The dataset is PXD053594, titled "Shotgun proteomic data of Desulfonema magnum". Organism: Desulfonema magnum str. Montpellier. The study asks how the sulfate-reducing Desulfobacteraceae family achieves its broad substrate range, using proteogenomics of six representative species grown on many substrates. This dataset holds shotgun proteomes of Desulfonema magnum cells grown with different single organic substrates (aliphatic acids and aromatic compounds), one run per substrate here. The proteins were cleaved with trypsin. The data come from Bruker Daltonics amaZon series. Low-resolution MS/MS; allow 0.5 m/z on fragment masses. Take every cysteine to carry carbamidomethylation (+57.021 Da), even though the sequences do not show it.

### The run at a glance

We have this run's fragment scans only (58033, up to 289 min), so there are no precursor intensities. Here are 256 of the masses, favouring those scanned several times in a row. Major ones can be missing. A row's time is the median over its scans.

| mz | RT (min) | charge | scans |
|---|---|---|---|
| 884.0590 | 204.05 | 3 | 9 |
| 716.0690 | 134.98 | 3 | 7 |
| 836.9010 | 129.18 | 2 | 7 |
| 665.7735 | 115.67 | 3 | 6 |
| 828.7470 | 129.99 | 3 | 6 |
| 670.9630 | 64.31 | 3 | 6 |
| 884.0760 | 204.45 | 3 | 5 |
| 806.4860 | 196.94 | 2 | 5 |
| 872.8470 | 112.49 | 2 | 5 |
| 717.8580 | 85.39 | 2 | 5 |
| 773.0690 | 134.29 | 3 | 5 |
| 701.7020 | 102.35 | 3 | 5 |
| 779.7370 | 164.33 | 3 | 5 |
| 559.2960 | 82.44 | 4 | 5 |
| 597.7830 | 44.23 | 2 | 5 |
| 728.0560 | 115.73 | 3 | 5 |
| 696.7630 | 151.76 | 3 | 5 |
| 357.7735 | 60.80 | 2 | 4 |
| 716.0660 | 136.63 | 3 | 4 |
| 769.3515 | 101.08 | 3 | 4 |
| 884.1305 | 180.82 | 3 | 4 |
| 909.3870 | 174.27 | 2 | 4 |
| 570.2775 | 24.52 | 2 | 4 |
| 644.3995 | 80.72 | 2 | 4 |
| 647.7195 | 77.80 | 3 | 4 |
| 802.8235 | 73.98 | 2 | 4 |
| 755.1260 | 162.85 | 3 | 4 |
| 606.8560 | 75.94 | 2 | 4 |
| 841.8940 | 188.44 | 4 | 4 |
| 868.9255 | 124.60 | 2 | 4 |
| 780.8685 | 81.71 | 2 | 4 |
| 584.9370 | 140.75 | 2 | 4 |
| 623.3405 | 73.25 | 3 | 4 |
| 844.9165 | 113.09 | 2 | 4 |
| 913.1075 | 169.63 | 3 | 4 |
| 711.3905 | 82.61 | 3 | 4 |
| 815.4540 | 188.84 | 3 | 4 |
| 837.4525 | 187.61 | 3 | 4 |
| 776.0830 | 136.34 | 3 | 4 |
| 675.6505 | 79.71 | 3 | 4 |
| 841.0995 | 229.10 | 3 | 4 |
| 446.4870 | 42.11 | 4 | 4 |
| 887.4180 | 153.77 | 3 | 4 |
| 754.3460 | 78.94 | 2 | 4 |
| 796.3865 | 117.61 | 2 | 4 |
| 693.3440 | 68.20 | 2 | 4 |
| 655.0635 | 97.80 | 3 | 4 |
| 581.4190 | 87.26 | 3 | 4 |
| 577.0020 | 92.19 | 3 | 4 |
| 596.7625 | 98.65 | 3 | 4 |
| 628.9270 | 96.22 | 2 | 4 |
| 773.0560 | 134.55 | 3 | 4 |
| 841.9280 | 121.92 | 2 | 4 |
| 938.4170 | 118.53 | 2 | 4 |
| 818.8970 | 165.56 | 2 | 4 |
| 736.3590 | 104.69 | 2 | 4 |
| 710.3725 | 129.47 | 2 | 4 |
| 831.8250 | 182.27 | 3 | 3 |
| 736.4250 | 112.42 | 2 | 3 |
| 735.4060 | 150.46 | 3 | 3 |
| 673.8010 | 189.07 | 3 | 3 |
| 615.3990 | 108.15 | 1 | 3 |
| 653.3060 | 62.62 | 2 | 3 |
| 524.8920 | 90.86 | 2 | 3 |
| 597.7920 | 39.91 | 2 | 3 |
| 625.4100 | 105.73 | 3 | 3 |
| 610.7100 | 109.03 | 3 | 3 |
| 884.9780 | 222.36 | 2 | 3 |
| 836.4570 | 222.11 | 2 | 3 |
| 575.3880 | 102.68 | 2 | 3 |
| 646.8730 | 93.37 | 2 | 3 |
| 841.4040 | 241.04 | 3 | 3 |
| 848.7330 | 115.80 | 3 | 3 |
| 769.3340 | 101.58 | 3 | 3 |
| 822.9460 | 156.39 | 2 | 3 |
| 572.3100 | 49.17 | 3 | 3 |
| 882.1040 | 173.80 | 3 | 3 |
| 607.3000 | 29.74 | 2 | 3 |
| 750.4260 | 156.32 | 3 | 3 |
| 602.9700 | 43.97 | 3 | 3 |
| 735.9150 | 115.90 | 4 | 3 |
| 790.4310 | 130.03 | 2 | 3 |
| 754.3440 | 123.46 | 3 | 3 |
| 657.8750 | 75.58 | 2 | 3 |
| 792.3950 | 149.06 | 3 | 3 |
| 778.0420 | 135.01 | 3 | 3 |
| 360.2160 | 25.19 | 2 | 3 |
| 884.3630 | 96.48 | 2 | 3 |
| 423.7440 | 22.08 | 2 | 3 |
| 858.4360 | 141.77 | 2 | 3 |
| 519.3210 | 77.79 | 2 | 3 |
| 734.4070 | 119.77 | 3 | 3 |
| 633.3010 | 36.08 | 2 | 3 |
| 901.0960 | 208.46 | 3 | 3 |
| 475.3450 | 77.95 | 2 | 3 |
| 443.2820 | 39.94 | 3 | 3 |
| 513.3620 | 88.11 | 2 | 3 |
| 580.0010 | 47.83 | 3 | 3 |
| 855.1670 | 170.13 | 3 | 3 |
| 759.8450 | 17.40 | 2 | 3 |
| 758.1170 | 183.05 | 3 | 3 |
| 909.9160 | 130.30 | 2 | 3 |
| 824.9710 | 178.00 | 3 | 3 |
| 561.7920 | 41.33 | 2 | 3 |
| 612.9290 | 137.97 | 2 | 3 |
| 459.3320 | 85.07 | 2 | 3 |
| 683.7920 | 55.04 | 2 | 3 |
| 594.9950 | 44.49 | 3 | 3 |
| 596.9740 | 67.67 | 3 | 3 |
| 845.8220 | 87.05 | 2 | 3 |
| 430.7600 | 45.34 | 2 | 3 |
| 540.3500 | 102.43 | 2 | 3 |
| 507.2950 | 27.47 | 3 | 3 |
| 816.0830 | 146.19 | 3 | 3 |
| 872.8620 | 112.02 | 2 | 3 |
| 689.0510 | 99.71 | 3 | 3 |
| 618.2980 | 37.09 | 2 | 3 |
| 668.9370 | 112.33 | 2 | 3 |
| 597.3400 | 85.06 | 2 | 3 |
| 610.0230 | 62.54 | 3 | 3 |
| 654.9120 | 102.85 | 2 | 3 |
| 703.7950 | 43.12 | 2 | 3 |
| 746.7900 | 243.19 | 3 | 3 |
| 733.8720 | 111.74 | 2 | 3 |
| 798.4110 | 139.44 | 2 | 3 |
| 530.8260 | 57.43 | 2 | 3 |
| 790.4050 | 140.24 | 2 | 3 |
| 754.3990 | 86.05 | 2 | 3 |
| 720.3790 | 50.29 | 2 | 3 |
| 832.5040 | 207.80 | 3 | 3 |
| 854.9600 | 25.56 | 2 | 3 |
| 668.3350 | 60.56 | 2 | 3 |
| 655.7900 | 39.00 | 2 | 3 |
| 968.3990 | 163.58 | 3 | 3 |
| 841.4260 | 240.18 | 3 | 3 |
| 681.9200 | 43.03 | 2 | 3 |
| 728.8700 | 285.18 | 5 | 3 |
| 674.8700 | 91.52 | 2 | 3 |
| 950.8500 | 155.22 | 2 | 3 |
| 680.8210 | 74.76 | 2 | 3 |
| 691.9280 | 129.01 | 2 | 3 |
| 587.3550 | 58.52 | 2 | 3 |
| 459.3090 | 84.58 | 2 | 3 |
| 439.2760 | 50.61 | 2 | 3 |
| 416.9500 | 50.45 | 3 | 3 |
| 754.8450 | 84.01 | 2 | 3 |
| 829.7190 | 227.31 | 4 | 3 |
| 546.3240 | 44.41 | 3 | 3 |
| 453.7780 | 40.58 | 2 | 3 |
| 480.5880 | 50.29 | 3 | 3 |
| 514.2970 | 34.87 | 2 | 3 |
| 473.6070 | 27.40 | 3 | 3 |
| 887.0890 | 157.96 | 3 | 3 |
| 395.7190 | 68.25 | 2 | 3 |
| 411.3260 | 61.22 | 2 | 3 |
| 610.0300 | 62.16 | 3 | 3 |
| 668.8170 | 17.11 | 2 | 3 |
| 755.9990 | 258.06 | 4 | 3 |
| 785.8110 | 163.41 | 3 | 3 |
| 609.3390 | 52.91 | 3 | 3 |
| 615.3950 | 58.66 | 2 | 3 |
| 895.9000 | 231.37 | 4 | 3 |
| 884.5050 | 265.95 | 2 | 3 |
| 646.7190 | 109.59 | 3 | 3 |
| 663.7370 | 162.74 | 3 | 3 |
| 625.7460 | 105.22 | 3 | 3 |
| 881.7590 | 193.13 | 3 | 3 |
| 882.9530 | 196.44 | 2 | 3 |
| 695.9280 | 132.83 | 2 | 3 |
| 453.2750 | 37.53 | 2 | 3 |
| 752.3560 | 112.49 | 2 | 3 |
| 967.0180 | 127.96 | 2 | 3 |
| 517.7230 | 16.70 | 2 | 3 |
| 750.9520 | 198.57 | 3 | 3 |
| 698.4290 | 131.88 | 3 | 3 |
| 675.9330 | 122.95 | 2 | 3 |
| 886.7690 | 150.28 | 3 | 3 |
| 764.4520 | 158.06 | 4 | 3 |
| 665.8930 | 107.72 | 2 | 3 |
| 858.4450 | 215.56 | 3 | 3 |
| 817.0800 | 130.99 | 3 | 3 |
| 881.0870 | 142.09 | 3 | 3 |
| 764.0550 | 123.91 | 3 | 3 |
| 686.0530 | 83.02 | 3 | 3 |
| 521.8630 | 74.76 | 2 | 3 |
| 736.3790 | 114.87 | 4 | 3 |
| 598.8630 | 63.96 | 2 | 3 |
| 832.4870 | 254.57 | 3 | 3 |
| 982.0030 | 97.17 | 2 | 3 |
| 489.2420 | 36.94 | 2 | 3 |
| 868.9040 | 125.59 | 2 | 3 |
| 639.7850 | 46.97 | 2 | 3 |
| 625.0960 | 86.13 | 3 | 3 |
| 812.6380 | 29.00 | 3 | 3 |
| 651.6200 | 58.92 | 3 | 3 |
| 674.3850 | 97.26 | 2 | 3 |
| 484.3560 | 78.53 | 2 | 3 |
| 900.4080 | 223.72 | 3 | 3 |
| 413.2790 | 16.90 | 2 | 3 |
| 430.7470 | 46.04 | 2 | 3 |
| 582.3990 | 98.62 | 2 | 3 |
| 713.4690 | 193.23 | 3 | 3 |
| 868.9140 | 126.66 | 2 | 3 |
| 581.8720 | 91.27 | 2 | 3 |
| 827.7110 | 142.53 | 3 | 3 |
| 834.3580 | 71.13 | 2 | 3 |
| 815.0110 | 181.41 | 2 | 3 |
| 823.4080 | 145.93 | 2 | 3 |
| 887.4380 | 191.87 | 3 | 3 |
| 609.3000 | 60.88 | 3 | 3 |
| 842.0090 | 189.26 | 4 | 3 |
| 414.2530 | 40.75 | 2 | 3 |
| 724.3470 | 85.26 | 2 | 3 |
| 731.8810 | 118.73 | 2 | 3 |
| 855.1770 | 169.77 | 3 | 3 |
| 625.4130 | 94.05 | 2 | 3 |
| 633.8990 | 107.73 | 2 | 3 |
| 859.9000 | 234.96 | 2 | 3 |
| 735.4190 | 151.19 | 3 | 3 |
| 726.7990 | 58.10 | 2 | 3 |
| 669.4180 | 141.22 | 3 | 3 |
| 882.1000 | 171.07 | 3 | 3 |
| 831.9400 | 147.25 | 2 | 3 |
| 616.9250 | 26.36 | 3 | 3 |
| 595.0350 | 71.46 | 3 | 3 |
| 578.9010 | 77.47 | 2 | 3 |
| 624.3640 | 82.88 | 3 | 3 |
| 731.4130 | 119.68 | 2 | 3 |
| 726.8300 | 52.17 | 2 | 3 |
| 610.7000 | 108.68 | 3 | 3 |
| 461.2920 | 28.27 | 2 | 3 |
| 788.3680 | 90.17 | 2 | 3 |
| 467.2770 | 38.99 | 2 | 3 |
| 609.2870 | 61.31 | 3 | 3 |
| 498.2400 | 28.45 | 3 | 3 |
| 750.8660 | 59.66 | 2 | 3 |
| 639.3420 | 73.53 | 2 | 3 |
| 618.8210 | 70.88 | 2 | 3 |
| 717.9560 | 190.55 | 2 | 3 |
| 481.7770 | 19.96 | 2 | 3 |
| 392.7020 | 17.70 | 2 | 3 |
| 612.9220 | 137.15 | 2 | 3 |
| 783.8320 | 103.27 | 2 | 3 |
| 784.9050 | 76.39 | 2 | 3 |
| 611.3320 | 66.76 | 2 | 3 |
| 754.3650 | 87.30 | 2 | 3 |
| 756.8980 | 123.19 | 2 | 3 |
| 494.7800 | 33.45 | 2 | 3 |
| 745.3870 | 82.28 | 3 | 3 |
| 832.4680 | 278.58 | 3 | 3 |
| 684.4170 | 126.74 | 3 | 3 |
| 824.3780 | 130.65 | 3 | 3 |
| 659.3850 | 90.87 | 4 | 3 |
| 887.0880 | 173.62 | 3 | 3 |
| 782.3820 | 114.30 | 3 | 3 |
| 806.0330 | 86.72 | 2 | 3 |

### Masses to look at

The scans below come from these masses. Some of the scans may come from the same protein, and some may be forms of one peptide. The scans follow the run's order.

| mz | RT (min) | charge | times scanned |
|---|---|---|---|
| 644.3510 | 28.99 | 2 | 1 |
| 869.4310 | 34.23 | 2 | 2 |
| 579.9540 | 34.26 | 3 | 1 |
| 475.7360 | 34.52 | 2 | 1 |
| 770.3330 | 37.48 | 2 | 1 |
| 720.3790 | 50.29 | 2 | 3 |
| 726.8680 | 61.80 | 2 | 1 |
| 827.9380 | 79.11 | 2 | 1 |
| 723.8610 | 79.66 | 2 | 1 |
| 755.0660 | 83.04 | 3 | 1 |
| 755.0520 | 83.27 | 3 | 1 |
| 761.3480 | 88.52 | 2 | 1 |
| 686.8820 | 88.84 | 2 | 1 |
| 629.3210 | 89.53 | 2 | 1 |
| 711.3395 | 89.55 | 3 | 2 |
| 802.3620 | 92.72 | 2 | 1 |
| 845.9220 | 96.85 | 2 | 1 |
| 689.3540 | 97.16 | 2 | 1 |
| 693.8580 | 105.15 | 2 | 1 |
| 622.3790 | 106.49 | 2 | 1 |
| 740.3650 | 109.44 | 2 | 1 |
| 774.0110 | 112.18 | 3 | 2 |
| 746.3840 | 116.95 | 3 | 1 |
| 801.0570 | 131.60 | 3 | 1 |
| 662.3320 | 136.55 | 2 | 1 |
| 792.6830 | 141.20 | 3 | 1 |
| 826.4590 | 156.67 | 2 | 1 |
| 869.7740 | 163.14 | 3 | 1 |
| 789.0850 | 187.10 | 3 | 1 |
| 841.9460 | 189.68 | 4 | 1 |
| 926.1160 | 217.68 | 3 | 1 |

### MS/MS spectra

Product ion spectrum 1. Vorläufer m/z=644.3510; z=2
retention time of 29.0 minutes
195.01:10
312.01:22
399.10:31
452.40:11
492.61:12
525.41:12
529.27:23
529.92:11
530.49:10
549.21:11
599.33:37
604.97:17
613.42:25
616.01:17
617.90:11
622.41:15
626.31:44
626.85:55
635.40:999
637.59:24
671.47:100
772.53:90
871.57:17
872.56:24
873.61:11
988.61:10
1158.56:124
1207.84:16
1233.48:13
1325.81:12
Best match: ETGEVTPGKLEK
Certainty: good, 90%
Alternatives: none close
Protein: alcohol dehydrogenase (had, A0A975GQ62)
Explained peaks: 671.47 y6; 772.53 y7; 529.27 y10^2; 1158.56 y11; 399.10 b4-H2O; 599.33 b6-H2O; 635.40 p-H2O^2

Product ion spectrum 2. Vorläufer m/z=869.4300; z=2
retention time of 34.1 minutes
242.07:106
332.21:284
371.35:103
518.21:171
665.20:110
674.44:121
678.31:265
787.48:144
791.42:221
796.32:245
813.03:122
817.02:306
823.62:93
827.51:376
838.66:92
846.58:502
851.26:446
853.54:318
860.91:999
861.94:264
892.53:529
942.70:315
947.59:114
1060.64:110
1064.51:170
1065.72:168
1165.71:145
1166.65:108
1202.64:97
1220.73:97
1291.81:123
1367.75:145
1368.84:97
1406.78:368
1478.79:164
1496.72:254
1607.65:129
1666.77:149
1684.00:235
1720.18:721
Best match: LKETTTGDTLCADNAK
Certainty: firm, 99%
Alternatives: none close
Protein: Elongation factor G (fusA2, A0A975GQC8)
Explained peaks: 332.21 y3; 518.21 y5; 678.31 y6; 791.42 y7; 892.53 y8; 1064.51 y10; 1165.71 y11; 1367.75 y13; 1496.72 y14; 813.03 y15^2; 242.07 b2; 371.35 b3; 674.44 b6; 846.58 b8; 947.59 b9; 1060.64 b10; 1220.73 b11; 1291.81 b12; 1406.78 b13; 1478.79 y14-H2O; 1607.65 y15-NH3; 1202.64 b11-H2O; 860.91 p-H2O^2; 1166.65 y11 iso1; 1368.84 y13 iso1

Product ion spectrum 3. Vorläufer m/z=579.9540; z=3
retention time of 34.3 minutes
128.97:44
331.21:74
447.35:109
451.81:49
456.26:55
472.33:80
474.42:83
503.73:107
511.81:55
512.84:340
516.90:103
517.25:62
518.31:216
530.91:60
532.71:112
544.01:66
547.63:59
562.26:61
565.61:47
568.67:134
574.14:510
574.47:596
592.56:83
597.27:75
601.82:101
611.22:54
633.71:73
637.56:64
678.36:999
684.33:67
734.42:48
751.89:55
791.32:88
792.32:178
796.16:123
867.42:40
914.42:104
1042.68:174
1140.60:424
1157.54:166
The same neutral mass as scan 2, in a different charge state and at about the same time. Shared peaks include that scan's y5, y6 and y7.
Best match: LKETTTGDTLCADNAK
Certainty: firm, 99%
Alternatives: none close
Protein: Elongation factor G (fusA2, A0A975GQC8)
Explained peaks: 447.35 y4; 518.31 y5; 678.36 y6; 791.32 y7; 532.71 y10^2; 633.71 y12^2; 684.33 y13^2; 472.33 b4; 474.42 b9^2; 530.91 b10^2; 796.16 b15^2; 1042.68 b10-H2O; 601.82 b11-H2O^2; 637.56 b12-H2O^2; 751.89 b14-H2O^2; 574.14 p-H2O^3

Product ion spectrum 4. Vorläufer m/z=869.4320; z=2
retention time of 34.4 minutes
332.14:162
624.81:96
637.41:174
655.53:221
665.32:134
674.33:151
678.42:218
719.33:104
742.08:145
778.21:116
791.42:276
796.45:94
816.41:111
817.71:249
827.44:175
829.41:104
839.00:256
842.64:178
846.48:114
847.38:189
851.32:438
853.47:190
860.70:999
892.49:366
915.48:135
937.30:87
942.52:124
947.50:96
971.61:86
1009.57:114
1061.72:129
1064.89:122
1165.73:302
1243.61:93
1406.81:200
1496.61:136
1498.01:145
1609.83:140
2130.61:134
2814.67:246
The same precursor as scan 2 and at about the same time. Recurring here: that scan's b9, b13, y3, y6, y7, y8, y11 and y14.
Best match: LKETTTGDTLCADNAK
Certainty: firm, 99%
Alternatives: none close
Protein: Elongation factor G (fusA2, A0A975GQC8)
Explained peaks: 332.14 y3; 678.42 y6; 791.42 y7; 892.49 y8; 1165.73 y11; 1496.61 y14; 674.33 b6; 846.48 b8; 947.50 b9; 1406.81 b13; 796.45 b15^2; 624.81 y12-H2O^2; 829.41 b8-NH3; 637.41 b12-H2O^2; 860.70 p-H2O^2

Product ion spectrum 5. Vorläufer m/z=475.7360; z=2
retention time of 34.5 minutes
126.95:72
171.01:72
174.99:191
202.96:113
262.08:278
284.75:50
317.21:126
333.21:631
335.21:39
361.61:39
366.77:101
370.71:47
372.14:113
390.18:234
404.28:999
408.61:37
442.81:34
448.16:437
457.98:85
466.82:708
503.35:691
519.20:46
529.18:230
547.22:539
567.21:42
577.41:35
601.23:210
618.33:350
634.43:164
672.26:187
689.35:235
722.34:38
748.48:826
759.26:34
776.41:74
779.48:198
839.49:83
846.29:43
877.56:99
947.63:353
Best match: AMNMVAASR
Certainty: firm, 99%
Alternatives: none close
Protein: ATP synthase gamma chain (atpG, A0A975BWY2)
Explained peaks: 262.08 y2; 333.21 y3; 404.28 y4; 503.35 y5; 634.43 y6; 748.48 y7; 317.21 b3; 448.16 b4; 547.22 b5; 618.33 b6; 689.35 b7; 776.41 b8; 529.18 b5-H2O; 601.23 b6-NH3; 672.26 b7-NH3; 759.26 b8-NH3; 519.20 a5; 174.99 a2 or y1; 202.96 y4^2 or b2; 466.82 p-H2O^2

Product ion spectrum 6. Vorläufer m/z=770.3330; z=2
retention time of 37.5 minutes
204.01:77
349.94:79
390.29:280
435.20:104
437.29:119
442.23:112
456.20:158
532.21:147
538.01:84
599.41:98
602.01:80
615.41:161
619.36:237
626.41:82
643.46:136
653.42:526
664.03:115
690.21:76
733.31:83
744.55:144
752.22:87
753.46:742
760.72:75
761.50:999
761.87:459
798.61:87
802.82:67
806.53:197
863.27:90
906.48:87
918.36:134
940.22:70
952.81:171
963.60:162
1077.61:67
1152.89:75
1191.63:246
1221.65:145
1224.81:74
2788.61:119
Best match: YADLNTENYHDGK
Certainty: firm, 99%
Alternatives: none close
Protein: PilZ domain-containing protein (dnm_047780, A0A975BNI2)
Explained peaks: 204.01 y2; 456.20 y4; 619.36 y5; 733.31 y6; 963.60 y8; 1077.61 y9; 653.42 y11^2; 349.94 b3; 1221.65 b10; 435.20 a4; 761.50 p-H2O^2

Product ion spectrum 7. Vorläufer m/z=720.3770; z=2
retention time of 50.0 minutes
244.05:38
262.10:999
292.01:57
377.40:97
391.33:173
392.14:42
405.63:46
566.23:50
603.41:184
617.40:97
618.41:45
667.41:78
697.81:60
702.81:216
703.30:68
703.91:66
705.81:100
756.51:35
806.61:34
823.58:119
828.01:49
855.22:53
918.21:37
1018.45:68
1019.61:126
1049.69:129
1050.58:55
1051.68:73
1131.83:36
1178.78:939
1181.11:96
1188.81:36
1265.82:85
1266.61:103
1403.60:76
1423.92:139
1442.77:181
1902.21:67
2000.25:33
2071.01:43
Best match: YAGIYVRPEESR
Certainty: firm, 99%
Alternatives: none close
Protein: sulfate adenylyltransferase (sat, A0A975BU56)
Explained peaks: 262.10 y2; 391.33 y3; 617.40 y5; 603.41 y10^2; 292.01 b3; 667.41 b6; 823.58 b7; 1049.69 b9; 1178.78 b10; 1265.82 b11; 756.51 y6-NH3; 1018.45 y8-NH3; 1131.83 y9-NH3; 1188.81 y10-NH3; 806.61 b7-NH3; 377.40 a4; 392.14 y3 iso1; 618.41 y5 iso1; 1050.58 b9 iso1

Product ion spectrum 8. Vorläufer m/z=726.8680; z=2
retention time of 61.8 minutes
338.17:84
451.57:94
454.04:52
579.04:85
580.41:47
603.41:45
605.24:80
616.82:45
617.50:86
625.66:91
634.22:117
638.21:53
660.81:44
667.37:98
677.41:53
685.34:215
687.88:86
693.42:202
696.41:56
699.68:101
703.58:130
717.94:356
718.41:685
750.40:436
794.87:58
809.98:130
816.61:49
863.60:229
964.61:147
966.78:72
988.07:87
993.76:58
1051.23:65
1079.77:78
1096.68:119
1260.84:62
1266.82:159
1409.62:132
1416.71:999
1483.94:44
Best match: VSGTGSTLGNQLYR
Certainty: firm, 99%
Alternatives: none close
Protein: Uncharacterized protein (dnm_051260, A0A975BP53)
Explained peaks: 338.17 y2; 451.57 y3; 693.42 y5; 750.40 y6; 863.60 y7; 964.61 y8; 605.24 y11^2; 1266.82 y12; 634.22 y12^2; 677.41 y13^2; 703.58 b8; 685.34 b8-H2O; 1260.84 b13-H2O; 717.94 p-H2O^2

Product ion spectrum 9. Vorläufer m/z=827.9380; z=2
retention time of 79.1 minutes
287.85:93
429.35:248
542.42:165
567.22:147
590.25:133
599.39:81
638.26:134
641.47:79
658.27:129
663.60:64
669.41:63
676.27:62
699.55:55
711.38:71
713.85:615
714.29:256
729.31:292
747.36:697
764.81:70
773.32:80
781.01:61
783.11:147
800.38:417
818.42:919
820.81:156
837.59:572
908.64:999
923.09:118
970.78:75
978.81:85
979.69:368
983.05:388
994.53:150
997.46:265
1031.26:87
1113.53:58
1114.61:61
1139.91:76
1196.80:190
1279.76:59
Best match: EVTEGCAAPVVIAGGPK
Certainty: firm, 99%
Alternatives: none close
Protein: 2-amino-3,7-dideoxy-D-threo-hept-6-ulosonate synthase (aroA2, A0A975GNG0)
Explained peaks: 429.35 y5; 542.42 y6; 641.47 y7; 837.59 y9; 908.64 y10; 979.69 y11; 1196.80 y13; 663.60 y14^2; 713.85 y15^2; 676.27 b6; 747.36 b7; 818.42 b8; 1113.53 b11; 658.27 b6-H2O; 729.31 b7-H2O; 800.38 b8-H2O; 1279.76 b13-H2O

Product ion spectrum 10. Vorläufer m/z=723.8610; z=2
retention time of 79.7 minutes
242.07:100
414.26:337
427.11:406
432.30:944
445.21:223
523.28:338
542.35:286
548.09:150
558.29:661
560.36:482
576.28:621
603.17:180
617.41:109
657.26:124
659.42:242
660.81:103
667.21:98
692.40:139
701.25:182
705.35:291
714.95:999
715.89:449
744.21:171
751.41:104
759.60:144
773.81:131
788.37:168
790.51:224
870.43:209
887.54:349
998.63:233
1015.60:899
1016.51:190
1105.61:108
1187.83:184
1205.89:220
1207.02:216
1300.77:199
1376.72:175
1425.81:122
Best match: IQTWQMVQPTSK
Certainty: firm, 99%
Alternatives: none close
Protein: alcohol dehydrogenase (had, A0A975GQ62)
Explained peaks: 432.30 y4; 560.36 y5; 659.42 y6; 790.51 y7; 788.37 b6; 887.54 b7; 1015.60 b8; 1300.77 b11; 542.35 y5-H2O; 870.43 b7-NH3; 998.63 b8-NH3; 714.95 p-H2O^2; 1016.51 b8 iso1

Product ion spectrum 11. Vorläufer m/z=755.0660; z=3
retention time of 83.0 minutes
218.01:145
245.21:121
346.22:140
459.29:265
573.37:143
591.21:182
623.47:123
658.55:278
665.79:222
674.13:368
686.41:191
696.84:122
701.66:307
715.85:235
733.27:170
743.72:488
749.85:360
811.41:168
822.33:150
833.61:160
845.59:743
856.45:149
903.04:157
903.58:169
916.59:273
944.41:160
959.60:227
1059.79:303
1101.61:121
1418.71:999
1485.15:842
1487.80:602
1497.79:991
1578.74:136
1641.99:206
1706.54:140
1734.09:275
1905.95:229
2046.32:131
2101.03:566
Best match: IMIHQPIGGSQGQASDIAIQAK
Certainty: firm, 99%
Alternatives: none close
Protein: ATP-dependent Clp protease proteolytic subunit (clpP, A0A975BM90)
Explained peaks: 218.01 y2; 346.22 y3; 459.29 y4; 845.59 y8; 916.59 y9; 1101.61 y11; 715.85 y15^2; 1905.95 y19; 245.21 b2; 623.47 b5; 833.61 b7; 1418.71 b14; 1734.09 b17; 903.04 b18^2; 959.60 b19^2; 2046.32 b20; 1487.80 b15-H2O; 665.79 b13-H2O^2 or b13-NH3^2; 674.13 b13^2 or y20^3

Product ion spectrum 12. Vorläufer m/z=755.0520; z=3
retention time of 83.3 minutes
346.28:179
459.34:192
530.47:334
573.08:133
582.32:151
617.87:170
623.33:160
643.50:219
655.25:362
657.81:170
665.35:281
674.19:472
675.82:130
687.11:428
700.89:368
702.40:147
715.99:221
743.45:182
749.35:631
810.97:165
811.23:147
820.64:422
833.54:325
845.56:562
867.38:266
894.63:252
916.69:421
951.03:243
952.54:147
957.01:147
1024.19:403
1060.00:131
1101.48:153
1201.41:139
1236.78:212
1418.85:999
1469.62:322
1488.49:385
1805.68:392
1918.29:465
The same precursor as scan 11 and at about the same time. The peaks in common include that scan's b5, b7, b14, y3, y4, y8, y9 and y15^2.
Best match: IMIHQPIGGSQGQASDIAIQAK
Certainty: good, 90%
Alternatives: none close
Protein: ATP-dependent Clp protease proteolytic subunit (clpP, A0A975BM90)
Explained peaks: 346.28 y3; 459.34 y4; 530.47 y5; 643.50 y6; 845.56 y8; 916.69 y9; 687.11 y14^2; 715.99 y15^2; 623.33 b5; 833.54 b7; 1418.85 b14; 810.97 b16^2; 867.38 b17^2; 702.40 b6-H2O; 573.08 b11-H2O^2; 665.35 b13-H2O^2; 700.89 b14-H2O^2; 749.35 p-H2O^3

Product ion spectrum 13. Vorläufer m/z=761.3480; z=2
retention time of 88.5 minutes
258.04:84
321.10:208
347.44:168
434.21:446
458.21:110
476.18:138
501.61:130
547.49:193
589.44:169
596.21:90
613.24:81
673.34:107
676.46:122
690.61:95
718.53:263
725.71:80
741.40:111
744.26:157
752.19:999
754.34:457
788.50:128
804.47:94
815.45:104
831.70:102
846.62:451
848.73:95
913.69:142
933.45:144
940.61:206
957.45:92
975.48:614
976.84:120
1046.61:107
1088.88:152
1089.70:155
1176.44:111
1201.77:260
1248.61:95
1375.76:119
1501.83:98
Best match: CCLLEGAELEAEK
Certainty: firm, 99%
Alternatives: none close
Protein: sulfate adenylyltransferase (sat, A0A975BU56)
Explained peaks: 347.44 y3; 476.18 y4; 589.44 y5; 718.53 y6; 846.62 y8; 975.48 y9; 1088.88 y10; 1201.77 y11; 321.10 b2; 434.21 b3; 547.49 b4; 676.46 b5; 804.47 b7; 933.45 b8; 1046.61 b9; 1375.76 b12; 752.19 p-H2O^2

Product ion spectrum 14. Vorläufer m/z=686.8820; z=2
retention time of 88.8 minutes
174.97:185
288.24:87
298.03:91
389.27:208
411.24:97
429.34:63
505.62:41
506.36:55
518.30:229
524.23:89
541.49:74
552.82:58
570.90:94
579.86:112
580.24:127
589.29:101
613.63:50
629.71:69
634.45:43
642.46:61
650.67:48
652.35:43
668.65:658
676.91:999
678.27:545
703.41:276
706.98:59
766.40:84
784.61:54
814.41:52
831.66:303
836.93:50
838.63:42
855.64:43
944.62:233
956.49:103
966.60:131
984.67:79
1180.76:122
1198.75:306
Best match: ITTILQNAETIR
Certainty: firm, 99%
Alternatives: none close
Protein: 3-dehydroquinate synthase (aroB1, A0A975BLL5)
Explained peaks: 174.97 y1; 389.27 y3; 518.30 y4; 589.29 y5; 703.41 y6; 831.66 y7; 944.62 y8; 580.24 y10^2; 429.34 b4; 784.61 b7; 855.64 b8; 984.67 b9; 1198.75 b11; 814.41 y7-NH3; 570.90 y10-H2O^2; 298.03 b3-H2O; 411.24 b4-H2O; 524.23 b5-H2O; 652.35 b6-H2O; 766.40 b7-H2O; 838.63 b8-NH3; 966.60 b9-H2O; 1180.76 b11-H2O; 642.46 a6; 956.49 a9; 288.24 y2 or a3; 678.27 p-H2O^2

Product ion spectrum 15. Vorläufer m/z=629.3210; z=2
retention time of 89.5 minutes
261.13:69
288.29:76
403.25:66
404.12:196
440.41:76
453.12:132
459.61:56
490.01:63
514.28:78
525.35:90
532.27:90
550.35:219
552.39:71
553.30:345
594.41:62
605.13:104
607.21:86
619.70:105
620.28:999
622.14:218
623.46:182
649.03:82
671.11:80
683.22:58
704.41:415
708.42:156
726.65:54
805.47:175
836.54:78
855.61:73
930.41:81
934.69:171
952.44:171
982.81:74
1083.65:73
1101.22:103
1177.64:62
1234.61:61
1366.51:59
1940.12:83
Best match: SAFFTATEDIR
Certainty: firm, 99%
Alternatives: none close
Protein: Metal-binding domain-containing protein (dnm_062390, A0A975GRN3)
Explained peaks: 403.25 y3; 532.27 y4; 704.41 y6; 805.47 y7; 550.35 y9^2; 453.12 b4; 855.61 b8; 1083.65 b10; 514.28 y4-H2O; 607.21 b6-H2O; 708.42 b7-H2O; 952.44 y8 or b9-H2O; 620.28 p-H2O^2

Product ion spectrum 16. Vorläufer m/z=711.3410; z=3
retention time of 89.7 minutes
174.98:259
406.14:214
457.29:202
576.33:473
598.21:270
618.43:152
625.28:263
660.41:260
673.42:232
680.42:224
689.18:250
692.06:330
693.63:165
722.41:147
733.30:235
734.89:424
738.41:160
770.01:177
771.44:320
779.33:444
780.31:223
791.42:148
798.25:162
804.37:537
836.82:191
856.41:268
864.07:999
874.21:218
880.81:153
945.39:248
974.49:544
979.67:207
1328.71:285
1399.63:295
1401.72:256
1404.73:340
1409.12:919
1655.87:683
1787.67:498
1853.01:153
Best match: NAGYAVIDGHTTQACLDGLR
Certainty: firm, 99%
Alternatives: none close
Protein: Formylmethanofuran dehydrogenase subunit E domain-containing protein (dnm_057640, A0A975BQA2)
Explained peaks: 174.98 y1; 733.30 y6; 722.41 y13^2; 779.33 y14^2; 1655.87 y15; 864.07 y16^2; 945.39 y17^2; 673.42 y19^3; 406.14 b4; 576.33 b6; 689.18 b7; 1399.63 b14; 836.82 b16^2; 1787.67 b17; 979.67 b19^2; 770.01 y14-H2O^2; 771.44 b15-H2O^2; 804.37 y7 or b8; 1328.71 y12 or b13

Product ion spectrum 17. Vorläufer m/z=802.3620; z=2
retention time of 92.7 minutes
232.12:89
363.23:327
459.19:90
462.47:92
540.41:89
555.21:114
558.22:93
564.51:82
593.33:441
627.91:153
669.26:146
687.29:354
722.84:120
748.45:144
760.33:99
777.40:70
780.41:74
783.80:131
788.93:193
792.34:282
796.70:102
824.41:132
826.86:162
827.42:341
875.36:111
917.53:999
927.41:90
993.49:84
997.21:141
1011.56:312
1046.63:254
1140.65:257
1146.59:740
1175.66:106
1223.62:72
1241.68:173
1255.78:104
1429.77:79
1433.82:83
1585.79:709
Best match: AVEEEEPNIMVMGR
Certainty: firm, 99%
Alternatives: none close
Protein: Universal stress protein family protein (dnm_022770, A0A975BJ41)
Explained peaks: 232.12 y2; 363.23 y3; 462.47 y4; 593.33 y5; 917.53 y8; 459.19 y8^2; 1046.63 y9; 1175.66 y10; 1433.82 y12; 558.22 b5; 687.29 b6; 1011.56 b9; 1241.68 b11; 1429.77 b13; 540.41 b5-H2O; 669.26 b6-H2O; 993.49 b9-H2O; 1223.62 b11-H2O

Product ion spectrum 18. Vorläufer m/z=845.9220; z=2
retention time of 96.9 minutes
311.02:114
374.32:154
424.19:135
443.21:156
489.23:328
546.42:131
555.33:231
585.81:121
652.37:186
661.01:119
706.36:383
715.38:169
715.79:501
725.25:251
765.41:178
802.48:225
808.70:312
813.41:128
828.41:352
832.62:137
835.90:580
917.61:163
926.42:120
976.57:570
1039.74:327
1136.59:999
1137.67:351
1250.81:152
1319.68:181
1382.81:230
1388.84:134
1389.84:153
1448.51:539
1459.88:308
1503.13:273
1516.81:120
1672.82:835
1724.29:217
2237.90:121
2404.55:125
Best match: LEQAICNPLYDAAGR
Certainty: firm, 99%
Alternatives: none close
Protein: ATP synthase subunit delta (atpH, A0A975BXX5)
Explained peaks: 374.32 y4; 489.23 y5; 652.37 y6; 765.41 y7; 976.57 y9; 1136.59 y10; 661.01 y12^2; 725.25 y13^2; 555.33 b5; 715.38 b6; 926.42 b8; 1039.74 b9; 1388.84 b12; 1459.88 b13; 1516.81 b14; 424.19 b4-H2O; 1137.67 y10 iso1

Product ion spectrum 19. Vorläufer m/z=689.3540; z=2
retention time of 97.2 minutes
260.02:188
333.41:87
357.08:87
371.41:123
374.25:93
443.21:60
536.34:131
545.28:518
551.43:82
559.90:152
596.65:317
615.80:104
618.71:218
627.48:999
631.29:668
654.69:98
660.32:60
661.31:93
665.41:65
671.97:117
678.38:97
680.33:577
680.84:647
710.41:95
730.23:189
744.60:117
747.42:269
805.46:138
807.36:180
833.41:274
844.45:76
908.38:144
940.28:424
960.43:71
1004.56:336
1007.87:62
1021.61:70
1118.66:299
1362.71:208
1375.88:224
Best match: MQNPYLPYPVR
Certainty: firm, 99%
Alternatives: none close
Protein: Dihydroorotate dehydrogenase B (NAD(+)), electron transfer subunit (pyrK1, A0A975GSU8)
Explained peaks: 371.41 y3; 631.29 y5; 744.60 y6; 1004.56 y8; 1118.66 y9; 559.90 y9^2; 260.02 b2; 374.25 b3; 747.42 b6; 844.45 b7; 357.08 b3-NH3; 730.23 b6-NH3; 443.21 a4; 680.84 p-H2O^2

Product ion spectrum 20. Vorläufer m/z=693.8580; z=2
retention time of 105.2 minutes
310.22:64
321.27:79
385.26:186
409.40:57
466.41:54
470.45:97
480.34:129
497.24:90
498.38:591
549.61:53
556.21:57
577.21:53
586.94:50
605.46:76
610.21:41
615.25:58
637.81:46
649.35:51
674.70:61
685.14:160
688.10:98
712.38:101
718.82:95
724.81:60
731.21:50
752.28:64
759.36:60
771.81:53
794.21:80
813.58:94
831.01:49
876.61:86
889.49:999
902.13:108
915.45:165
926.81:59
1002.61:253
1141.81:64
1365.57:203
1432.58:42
Best match: ITAVIPYYGYAR
Certainty: good, 90%
Alternatives: none close
Protein: Ribose-phosphate pyrophosphokinase (prs, A0A975GSD1)
Explained peaks: 409.40 y3; 466.41 y4; 889.49 y7; 1002.61 y8; 586.94 y10^2; 385.26 b4; 498.38 b5; 1141.81 b10; 480.34 b5-H2O; 470.45 a5; 685.14 p-H2O^2

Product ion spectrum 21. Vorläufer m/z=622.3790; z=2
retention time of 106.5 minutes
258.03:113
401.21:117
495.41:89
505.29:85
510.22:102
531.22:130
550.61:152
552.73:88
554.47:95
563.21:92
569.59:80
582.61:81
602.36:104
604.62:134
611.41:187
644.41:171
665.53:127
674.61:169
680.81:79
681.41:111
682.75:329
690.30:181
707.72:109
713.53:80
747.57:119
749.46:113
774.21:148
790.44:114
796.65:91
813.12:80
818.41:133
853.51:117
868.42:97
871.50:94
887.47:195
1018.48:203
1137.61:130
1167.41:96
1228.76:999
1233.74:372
Best match: unassigned

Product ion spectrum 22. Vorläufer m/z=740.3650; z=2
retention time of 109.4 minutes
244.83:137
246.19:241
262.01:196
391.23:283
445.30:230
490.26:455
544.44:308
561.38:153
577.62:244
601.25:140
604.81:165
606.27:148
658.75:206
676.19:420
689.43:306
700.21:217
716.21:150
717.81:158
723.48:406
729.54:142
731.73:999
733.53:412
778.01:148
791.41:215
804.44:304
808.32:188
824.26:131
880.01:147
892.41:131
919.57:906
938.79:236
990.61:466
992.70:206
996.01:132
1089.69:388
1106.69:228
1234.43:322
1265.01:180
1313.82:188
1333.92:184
Best match: NFEVADDPFAQVK
Certainty: firm, 99%
Alternatives: none close
Protein: Formylmethanofuran dehydrogenase subunit E domain-containing protein (dnm_057640, A0A975BQA2)
Explained peaks: 246.19 y2; 445.30 y4; 689.43 y6; 804.44 y7; 919.57 y8; 990.61 y9; 1089.69 y10; 262.01 b2; 391.23 b3; 490.26 b4; 561.38 b5; 676.19 b6; 791.41 b7; 1106.69 b10; 1234.43 b11; 731.73 p-H2O^2

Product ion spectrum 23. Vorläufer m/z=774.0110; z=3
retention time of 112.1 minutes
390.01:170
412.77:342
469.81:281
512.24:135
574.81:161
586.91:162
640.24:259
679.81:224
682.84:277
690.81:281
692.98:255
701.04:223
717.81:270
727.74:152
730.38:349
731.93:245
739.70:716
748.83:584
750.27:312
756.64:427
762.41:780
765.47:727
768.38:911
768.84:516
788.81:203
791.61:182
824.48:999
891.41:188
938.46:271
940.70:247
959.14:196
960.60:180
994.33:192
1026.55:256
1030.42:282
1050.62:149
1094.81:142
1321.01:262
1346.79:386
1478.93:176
Best match: EKIQEYEDLFSNPYCAASR
Certainty: firm, 99%
Alternatives: none close
Protein: Propionyl-CoA carboxylase beta chain (pccB, A0A975BR10)
Explained peaks: 824.48 y7; 412.77 y7^2; 938.46 y8; 469.81 y8^2; 586.91 y10^2; 701.04 y12^2; 765.47 y13^2; 791.61 b6; 574.81 b9^2; 748.83 b12^2; 959.14 b15^2; 994.33 b16^2; 1030.42 b17^2; 682.84 b11-H2O^2; 768.38 p-H2O^3

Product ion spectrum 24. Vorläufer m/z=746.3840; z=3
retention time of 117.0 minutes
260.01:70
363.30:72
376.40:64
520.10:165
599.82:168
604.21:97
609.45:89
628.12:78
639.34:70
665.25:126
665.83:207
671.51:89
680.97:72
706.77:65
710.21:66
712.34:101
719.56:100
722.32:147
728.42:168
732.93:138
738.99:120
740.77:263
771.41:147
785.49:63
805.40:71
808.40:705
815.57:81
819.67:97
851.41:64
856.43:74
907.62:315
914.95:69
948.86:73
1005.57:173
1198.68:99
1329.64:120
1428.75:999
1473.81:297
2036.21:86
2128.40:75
Best match: IVTTALEGGADGIMVPQGYSEK via the M+1 peak
Certainty: good, 90%
Alternatives: none close
Protein: 3-dehydroquinate synthase (aroB1, A0A975BLL5)
Explained peaks: 363.30 y3; 808.40 y7; 907.62 y8; 520.10 y9^2; 819.67 y16^2; 728.42 b7; 785.49 b8; 1198.68 b13; 599.82 b13^2; 1329.64 b14; 665.83 b14^2; 1428.75 b15; 856.43 b18^2

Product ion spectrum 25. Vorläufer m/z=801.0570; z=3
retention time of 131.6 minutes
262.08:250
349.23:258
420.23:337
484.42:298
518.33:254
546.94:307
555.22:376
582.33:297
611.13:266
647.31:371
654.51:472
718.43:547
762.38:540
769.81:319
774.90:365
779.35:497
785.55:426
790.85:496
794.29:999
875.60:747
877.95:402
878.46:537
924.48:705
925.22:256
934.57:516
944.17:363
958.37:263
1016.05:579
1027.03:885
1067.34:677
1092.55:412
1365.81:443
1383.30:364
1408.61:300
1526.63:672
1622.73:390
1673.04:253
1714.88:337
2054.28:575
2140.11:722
Best match: SIGIIANQPNVMAGCLDINASDK
Certainty: firm, 99%
Alternatives: none close
Protein: Propionyl-CoA carboxylase beta chain (pccB, A0A975BR10)
Explained peaks: 262.08 y2; 349.23 y3; 420.23 y4; 647.31 y6; 762.38 y7; 875.60 y8; 518.33 y9^2; 1092.55 y10; 546.94 y10^2; 582.33 y11^2; 1016.05 y19^2; 484.42 b5; 555.22 b6; 1526.63 b15; 877.95 b17^2; 934.57 b18^2; 1027.03 b20^2; 2140.11 b21; 611.13 b12-H2O^2

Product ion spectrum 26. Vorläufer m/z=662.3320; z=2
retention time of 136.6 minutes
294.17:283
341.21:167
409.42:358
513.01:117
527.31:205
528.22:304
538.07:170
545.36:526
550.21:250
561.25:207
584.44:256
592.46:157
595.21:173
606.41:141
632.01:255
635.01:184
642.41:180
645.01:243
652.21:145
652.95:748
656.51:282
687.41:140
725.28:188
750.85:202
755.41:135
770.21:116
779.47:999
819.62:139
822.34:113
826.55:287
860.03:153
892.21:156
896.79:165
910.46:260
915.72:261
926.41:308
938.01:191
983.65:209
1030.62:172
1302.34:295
Best match: GVLAGFPCIDFK
Certainty: firm, 99%
Alternatives: none close
Protein: Elongation factor G (fusA2, A0A975GQC8)
Explained peaks: 294.17 y2; 409.42 y3; 779.47 y6; 926.41 y7; 983.65 y8; 528.22 y9^2; 584.44 y10^2; 341.21 b4; 545.36 b6; 642.41 b7; 915.72 b9; 1030.62 b10; 527.31 b6-H2O; 652.95 p-H2O^2

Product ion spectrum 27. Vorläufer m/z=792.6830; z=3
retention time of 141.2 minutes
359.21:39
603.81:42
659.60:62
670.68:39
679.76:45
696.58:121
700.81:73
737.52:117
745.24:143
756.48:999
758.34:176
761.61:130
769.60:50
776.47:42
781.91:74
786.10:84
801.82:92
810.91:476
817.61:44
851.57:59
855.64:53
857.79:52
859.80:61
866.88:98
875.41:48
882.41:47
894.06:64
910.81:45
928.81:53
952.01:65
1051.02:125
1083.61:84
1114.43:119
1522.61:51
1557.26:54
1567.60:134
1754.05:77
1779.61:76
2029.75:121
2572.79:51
Best match: GMFFMEFSHYDEVPAQIAEK
Certainty: firm, 99%
Alternatives: none close
Protein: Elongation factor G (fusA2, A0A975GQC8)
Explained peaks: 659.60 y6; 756.48 y7; 855.64 y8; 700.81 y12^2; 817.61 y14^2; 882.41 y15^2; 1114.43 b9; 696.58 b11^2; 761.61 b12^2; 810.91 b13^2; 859.80 b14^2; 2029.75 b17; 1051.02 b18^2; 801.82 b13-H2O^2

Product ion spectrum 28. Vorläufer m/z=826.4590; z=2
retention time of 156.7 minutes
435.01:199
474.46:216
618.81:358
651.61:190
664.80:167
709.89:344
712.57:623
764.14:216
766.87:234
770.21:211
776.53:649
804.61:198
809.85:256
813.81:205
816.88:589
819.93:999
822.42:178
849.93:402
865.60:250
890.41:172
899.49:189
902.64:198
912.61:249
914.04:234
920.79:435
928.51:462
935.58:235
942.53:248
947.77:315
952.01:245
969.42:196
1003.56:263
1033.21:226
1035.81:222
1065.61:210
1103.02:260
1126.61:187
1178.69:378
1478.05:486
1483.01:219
Best match: EVPEAALNQILEAVR
Certainty: good, 95%
Alternatives: none close
Protein: Nitroreductase (dnm_041550, A0A975BME7)
Explained peaks: 474.46 y4; 942.53 y8; 1126.61 y10; 712.57 y13^2; 1065.61 b10; 1178.69 b11; 935.58 b9-NH3

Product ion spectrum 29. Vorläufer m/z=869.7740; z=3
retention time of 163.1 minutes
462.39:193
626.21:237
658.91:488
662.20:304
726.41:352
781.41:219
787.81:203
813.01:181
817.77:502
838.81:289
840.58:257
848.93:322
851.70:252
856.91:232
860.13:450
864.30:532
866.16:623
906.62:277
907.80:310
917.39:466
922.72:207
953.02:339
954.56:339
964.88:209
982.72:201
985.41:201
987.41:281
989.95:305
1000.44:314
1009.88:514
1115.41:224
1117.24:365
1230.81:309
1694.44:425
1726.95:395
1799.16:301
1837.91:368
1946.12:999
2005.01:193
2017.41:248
Best match: SIFVSGGFAEALPDKVTILAESAER
Certainty: fair, 80%
Alternatives: none of these [speculative, 20%]
Protein: ATP synthase epsilon chain (atpC, A0A975BWT5), if the peptide is right
Explained peaks: 462.39 y4; 662.20 y6; 917.39 b18^2; 1946.12 b19; 1117.24 b22^2; 851.70 b17-H2O^2; 964.88 b19-H2O^2 or b19-NH3^2

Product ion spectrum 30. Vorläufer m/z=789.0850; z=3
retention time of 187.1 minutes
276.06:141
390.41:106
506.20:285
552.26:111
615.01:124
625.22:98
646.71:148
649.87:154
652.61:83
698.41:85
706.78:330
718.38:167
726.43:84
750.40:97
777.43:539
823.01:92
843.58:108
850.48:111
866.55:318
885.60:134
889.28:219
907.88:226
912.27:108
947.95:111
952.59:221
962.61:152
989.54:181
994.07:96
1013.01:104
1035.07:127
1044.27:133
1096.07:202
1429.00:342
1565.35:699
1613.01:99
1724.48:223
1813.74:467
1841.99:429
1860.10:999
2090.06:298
Best match: FMNLPGENLIGILSANEYLTR
Certainty: good, 90%
Alternatives: none close
Protein: Glutamate synthase (NADPH), homotetrameric (dnm_073720, A0A975BU42)
Explained peaks: 276.06 y2; 552.26 y4; 866.55 y7; 1860.10 y17; 1044.27 y19^2; 506.20 b4; 706.78 b13^2; 750.40 b14^2; 1813.74 b17; 907.88 b17^2; 2090.06 b19; 1096.07 b20^2; 1035.07 y19-H2O^2

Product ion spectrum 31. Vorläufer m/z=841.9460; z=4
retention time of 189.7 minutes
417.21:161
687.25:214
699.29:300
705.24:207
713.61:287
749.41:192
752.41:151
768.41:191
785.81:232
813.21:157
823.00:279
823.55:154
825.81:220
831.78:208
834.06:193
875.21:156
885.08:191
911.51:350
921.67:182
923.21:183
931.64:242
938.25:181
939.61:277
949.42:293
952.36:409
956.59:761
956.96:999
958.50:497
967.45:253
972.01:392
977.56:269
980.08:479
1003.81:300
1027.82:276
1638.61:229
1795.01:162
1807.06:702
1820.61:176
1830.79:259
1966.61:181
Best match: none found

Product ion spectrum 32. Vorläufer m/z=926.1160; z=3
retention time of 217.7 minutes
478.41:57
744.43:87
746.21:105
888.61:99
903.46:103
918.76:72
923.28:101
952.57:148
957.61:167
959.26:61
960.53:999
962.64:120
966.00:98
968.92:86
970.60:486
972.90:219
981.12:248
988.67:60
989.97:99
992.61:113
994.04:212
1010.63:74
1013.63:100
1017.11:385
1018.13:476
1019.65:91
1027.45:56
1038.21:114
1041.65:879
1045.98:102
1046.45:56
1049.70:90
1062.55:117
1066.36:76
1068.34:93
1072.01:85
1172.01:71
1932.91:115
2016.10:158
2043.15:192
Best match: LEYAPIGFGDDLPYAIALLDFGDYK
Certainty: tentative, 60%
Alternatives: none of these [tentative, 40%]
Protein: DUF35 (dnm_055570, A0A975GPZ0), if the peptide is right
Explained peaks: 970.60 y8; 1041.65 y9; 1045.98 y19^2; 960.53 b18^2; 952.57 y8-H2O; 1046.45 b10-NH3; 1066.36 b20-NH3^2; 744.43 b7 or y6; 1017.11 y18^2 or b19^2

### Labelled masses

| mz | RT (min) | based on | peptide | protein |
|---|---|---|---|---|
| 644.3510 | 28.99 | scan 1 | ETGEVTPGKLEK | had |
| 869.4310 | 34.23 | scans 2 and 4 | LKETTTGDTLCADNAK | fusA2 |
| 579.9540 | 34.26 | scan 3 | LKETTTGDTLCADNAK | fusA2 |
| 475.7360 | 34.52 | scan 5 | AMNMVAASR | atpG |
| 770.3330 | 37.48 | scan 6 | YADLNTENYHDGK | PilZ domain-containing protein (A0A975BNI2) |
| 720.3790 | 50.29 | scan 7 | YAGIYVRPEESR | sat |
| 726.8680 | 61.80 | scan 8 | VSGTGSTLGNQLYR | Uncharacterized protein (A0A975BP53) |
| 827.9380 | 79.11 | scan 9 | EVTEGCAAPVVIAGGPK | aroA2 |
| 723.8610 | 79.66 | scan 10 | IQTWQMVQPTSK | had |
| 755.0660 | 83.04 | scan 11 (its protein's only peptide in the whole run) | IMIHQPIGGSQGQASDIAIQAK | clpP (rests on one peptide) |
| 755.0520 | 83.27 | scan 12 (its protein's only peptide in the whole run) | IMIHQPIGGSQGQASDIAIQAK | clpP (rests on one peptide) |
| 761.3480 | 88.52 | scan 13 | CCLLEGAELEAEK | sat |
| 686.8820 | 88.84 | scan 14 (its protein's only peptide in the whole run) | ITTILQNAETIR | aroB1 (rests on one peptide) |
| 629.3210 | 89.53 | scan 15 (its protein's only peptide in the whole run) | SAFFTATEDIR | Metal-binding domain-containing protein (A0A975GRN3) (rests on one peptide) |
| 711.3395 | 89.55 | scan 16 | NAGYAVIDGHTTQACLDGLR | Formylmethanofuran dehydrogenase subunit E domain-containing protein (A0A975BQA2) |
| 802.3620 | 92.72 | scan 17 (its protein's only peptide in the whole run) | AVEEEEPNIMVMGR | Universal stress protein family protein (A0A975BJ41) (rests on one peptide) |
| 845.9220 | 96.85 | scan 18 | LEQAICNPLYDAAGR | atpH |
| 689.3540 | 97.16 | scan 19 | MQNPYLPYPVR | pyrK1 |
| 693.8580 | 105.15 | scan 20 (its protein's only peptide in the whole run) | ITAVIPYYGYAR | prs (rests on one peptide) |
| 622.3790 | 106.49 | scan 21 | unknown | - |
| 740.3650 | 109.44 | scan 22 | NFEVADDPFAQVK | Formylmethanofuran dehydrogenase subunit E domain-containing protein (A0A975BQA2) |
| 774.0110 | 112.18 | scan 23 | EKIQEYEDLFSNPYCAASR | pccB |
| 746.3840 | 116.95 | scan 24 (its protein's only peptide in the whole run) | IVTTALEGGADGIMVPQGYSEK via the M+1 peak | aroB1 (rests on one peptide) |
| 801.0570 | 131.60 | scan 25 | SIGIIANQPNVMAGCLDINASDK | pccB |
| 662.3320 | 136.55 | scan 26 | GVLAGFPCIDFK | fusA2 |
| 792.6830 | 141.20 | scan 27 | GMFFMEFSHYDEVPAQIAEK | fusA2 |
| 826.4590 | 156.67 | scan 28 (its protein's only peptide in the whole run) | EVPEAALNQILEAVR | Nitroreductase (A0A975BME7) (rests on one peptide) |
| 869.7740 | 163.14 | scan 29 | SIFVSGGFAEALPDKVTILAESAER (uncertain) | atpC, if the peptide is right |
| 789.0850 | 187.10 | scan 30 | FMNLPGENLIGILSANEYLTR | Glutamate synthase (NADPH), homotetrameric (A0A975BU42) |
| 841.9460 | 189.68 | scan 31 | unknown | - |
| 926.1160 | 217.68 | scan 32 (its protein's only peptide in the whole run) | LEYAPIGFGDDLPYAIALLDFGDYK (uncertain) | DUF35 (A0A975GPZ0), if the peptide is right (rests on one peptide) |

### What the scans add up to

- Scans 1 and 10: 2 peptides of alcohol dehydrogenase (had, A0A975GQ62). These scans cover residues 7-18 and 21-32 of its 367 residues.
- Scans 2, 3, 4, 26 and 27: 3 peptides of Elongation factor G (fusA2, A0A975GQC8). These scans cover residues 376-391, 548-559 and 662-681 of its 690 residues.
- Scans 7 and 13: 2 peptides of sulfate adenylyltransferase (sat, A0A975BU56). These scans cover residues 15-27 and 187-198 of its 424 residues.
- Scans 14 and 24: 2 peptides of 3-dehydroquinate synthase (aroB1, A0A975BLL5). These scans cover residues 15-36 and 278-289 of its 331 residues.
- Scans 16 and 22: 2 peptides of Formylmethanofuran dehydrogenase subunit E domain-containing protein (dnm_057640, A0A975BQA2). These scans cover residues 78-97 and 146-158 of its 398 residues.
- Scans 23 and 25: 2 peptides of Propionyl-CoA carboxylase beta chain (pccB, A0A975BR10). These scans cover residues 322-344 and 460-478 of its 518 residues.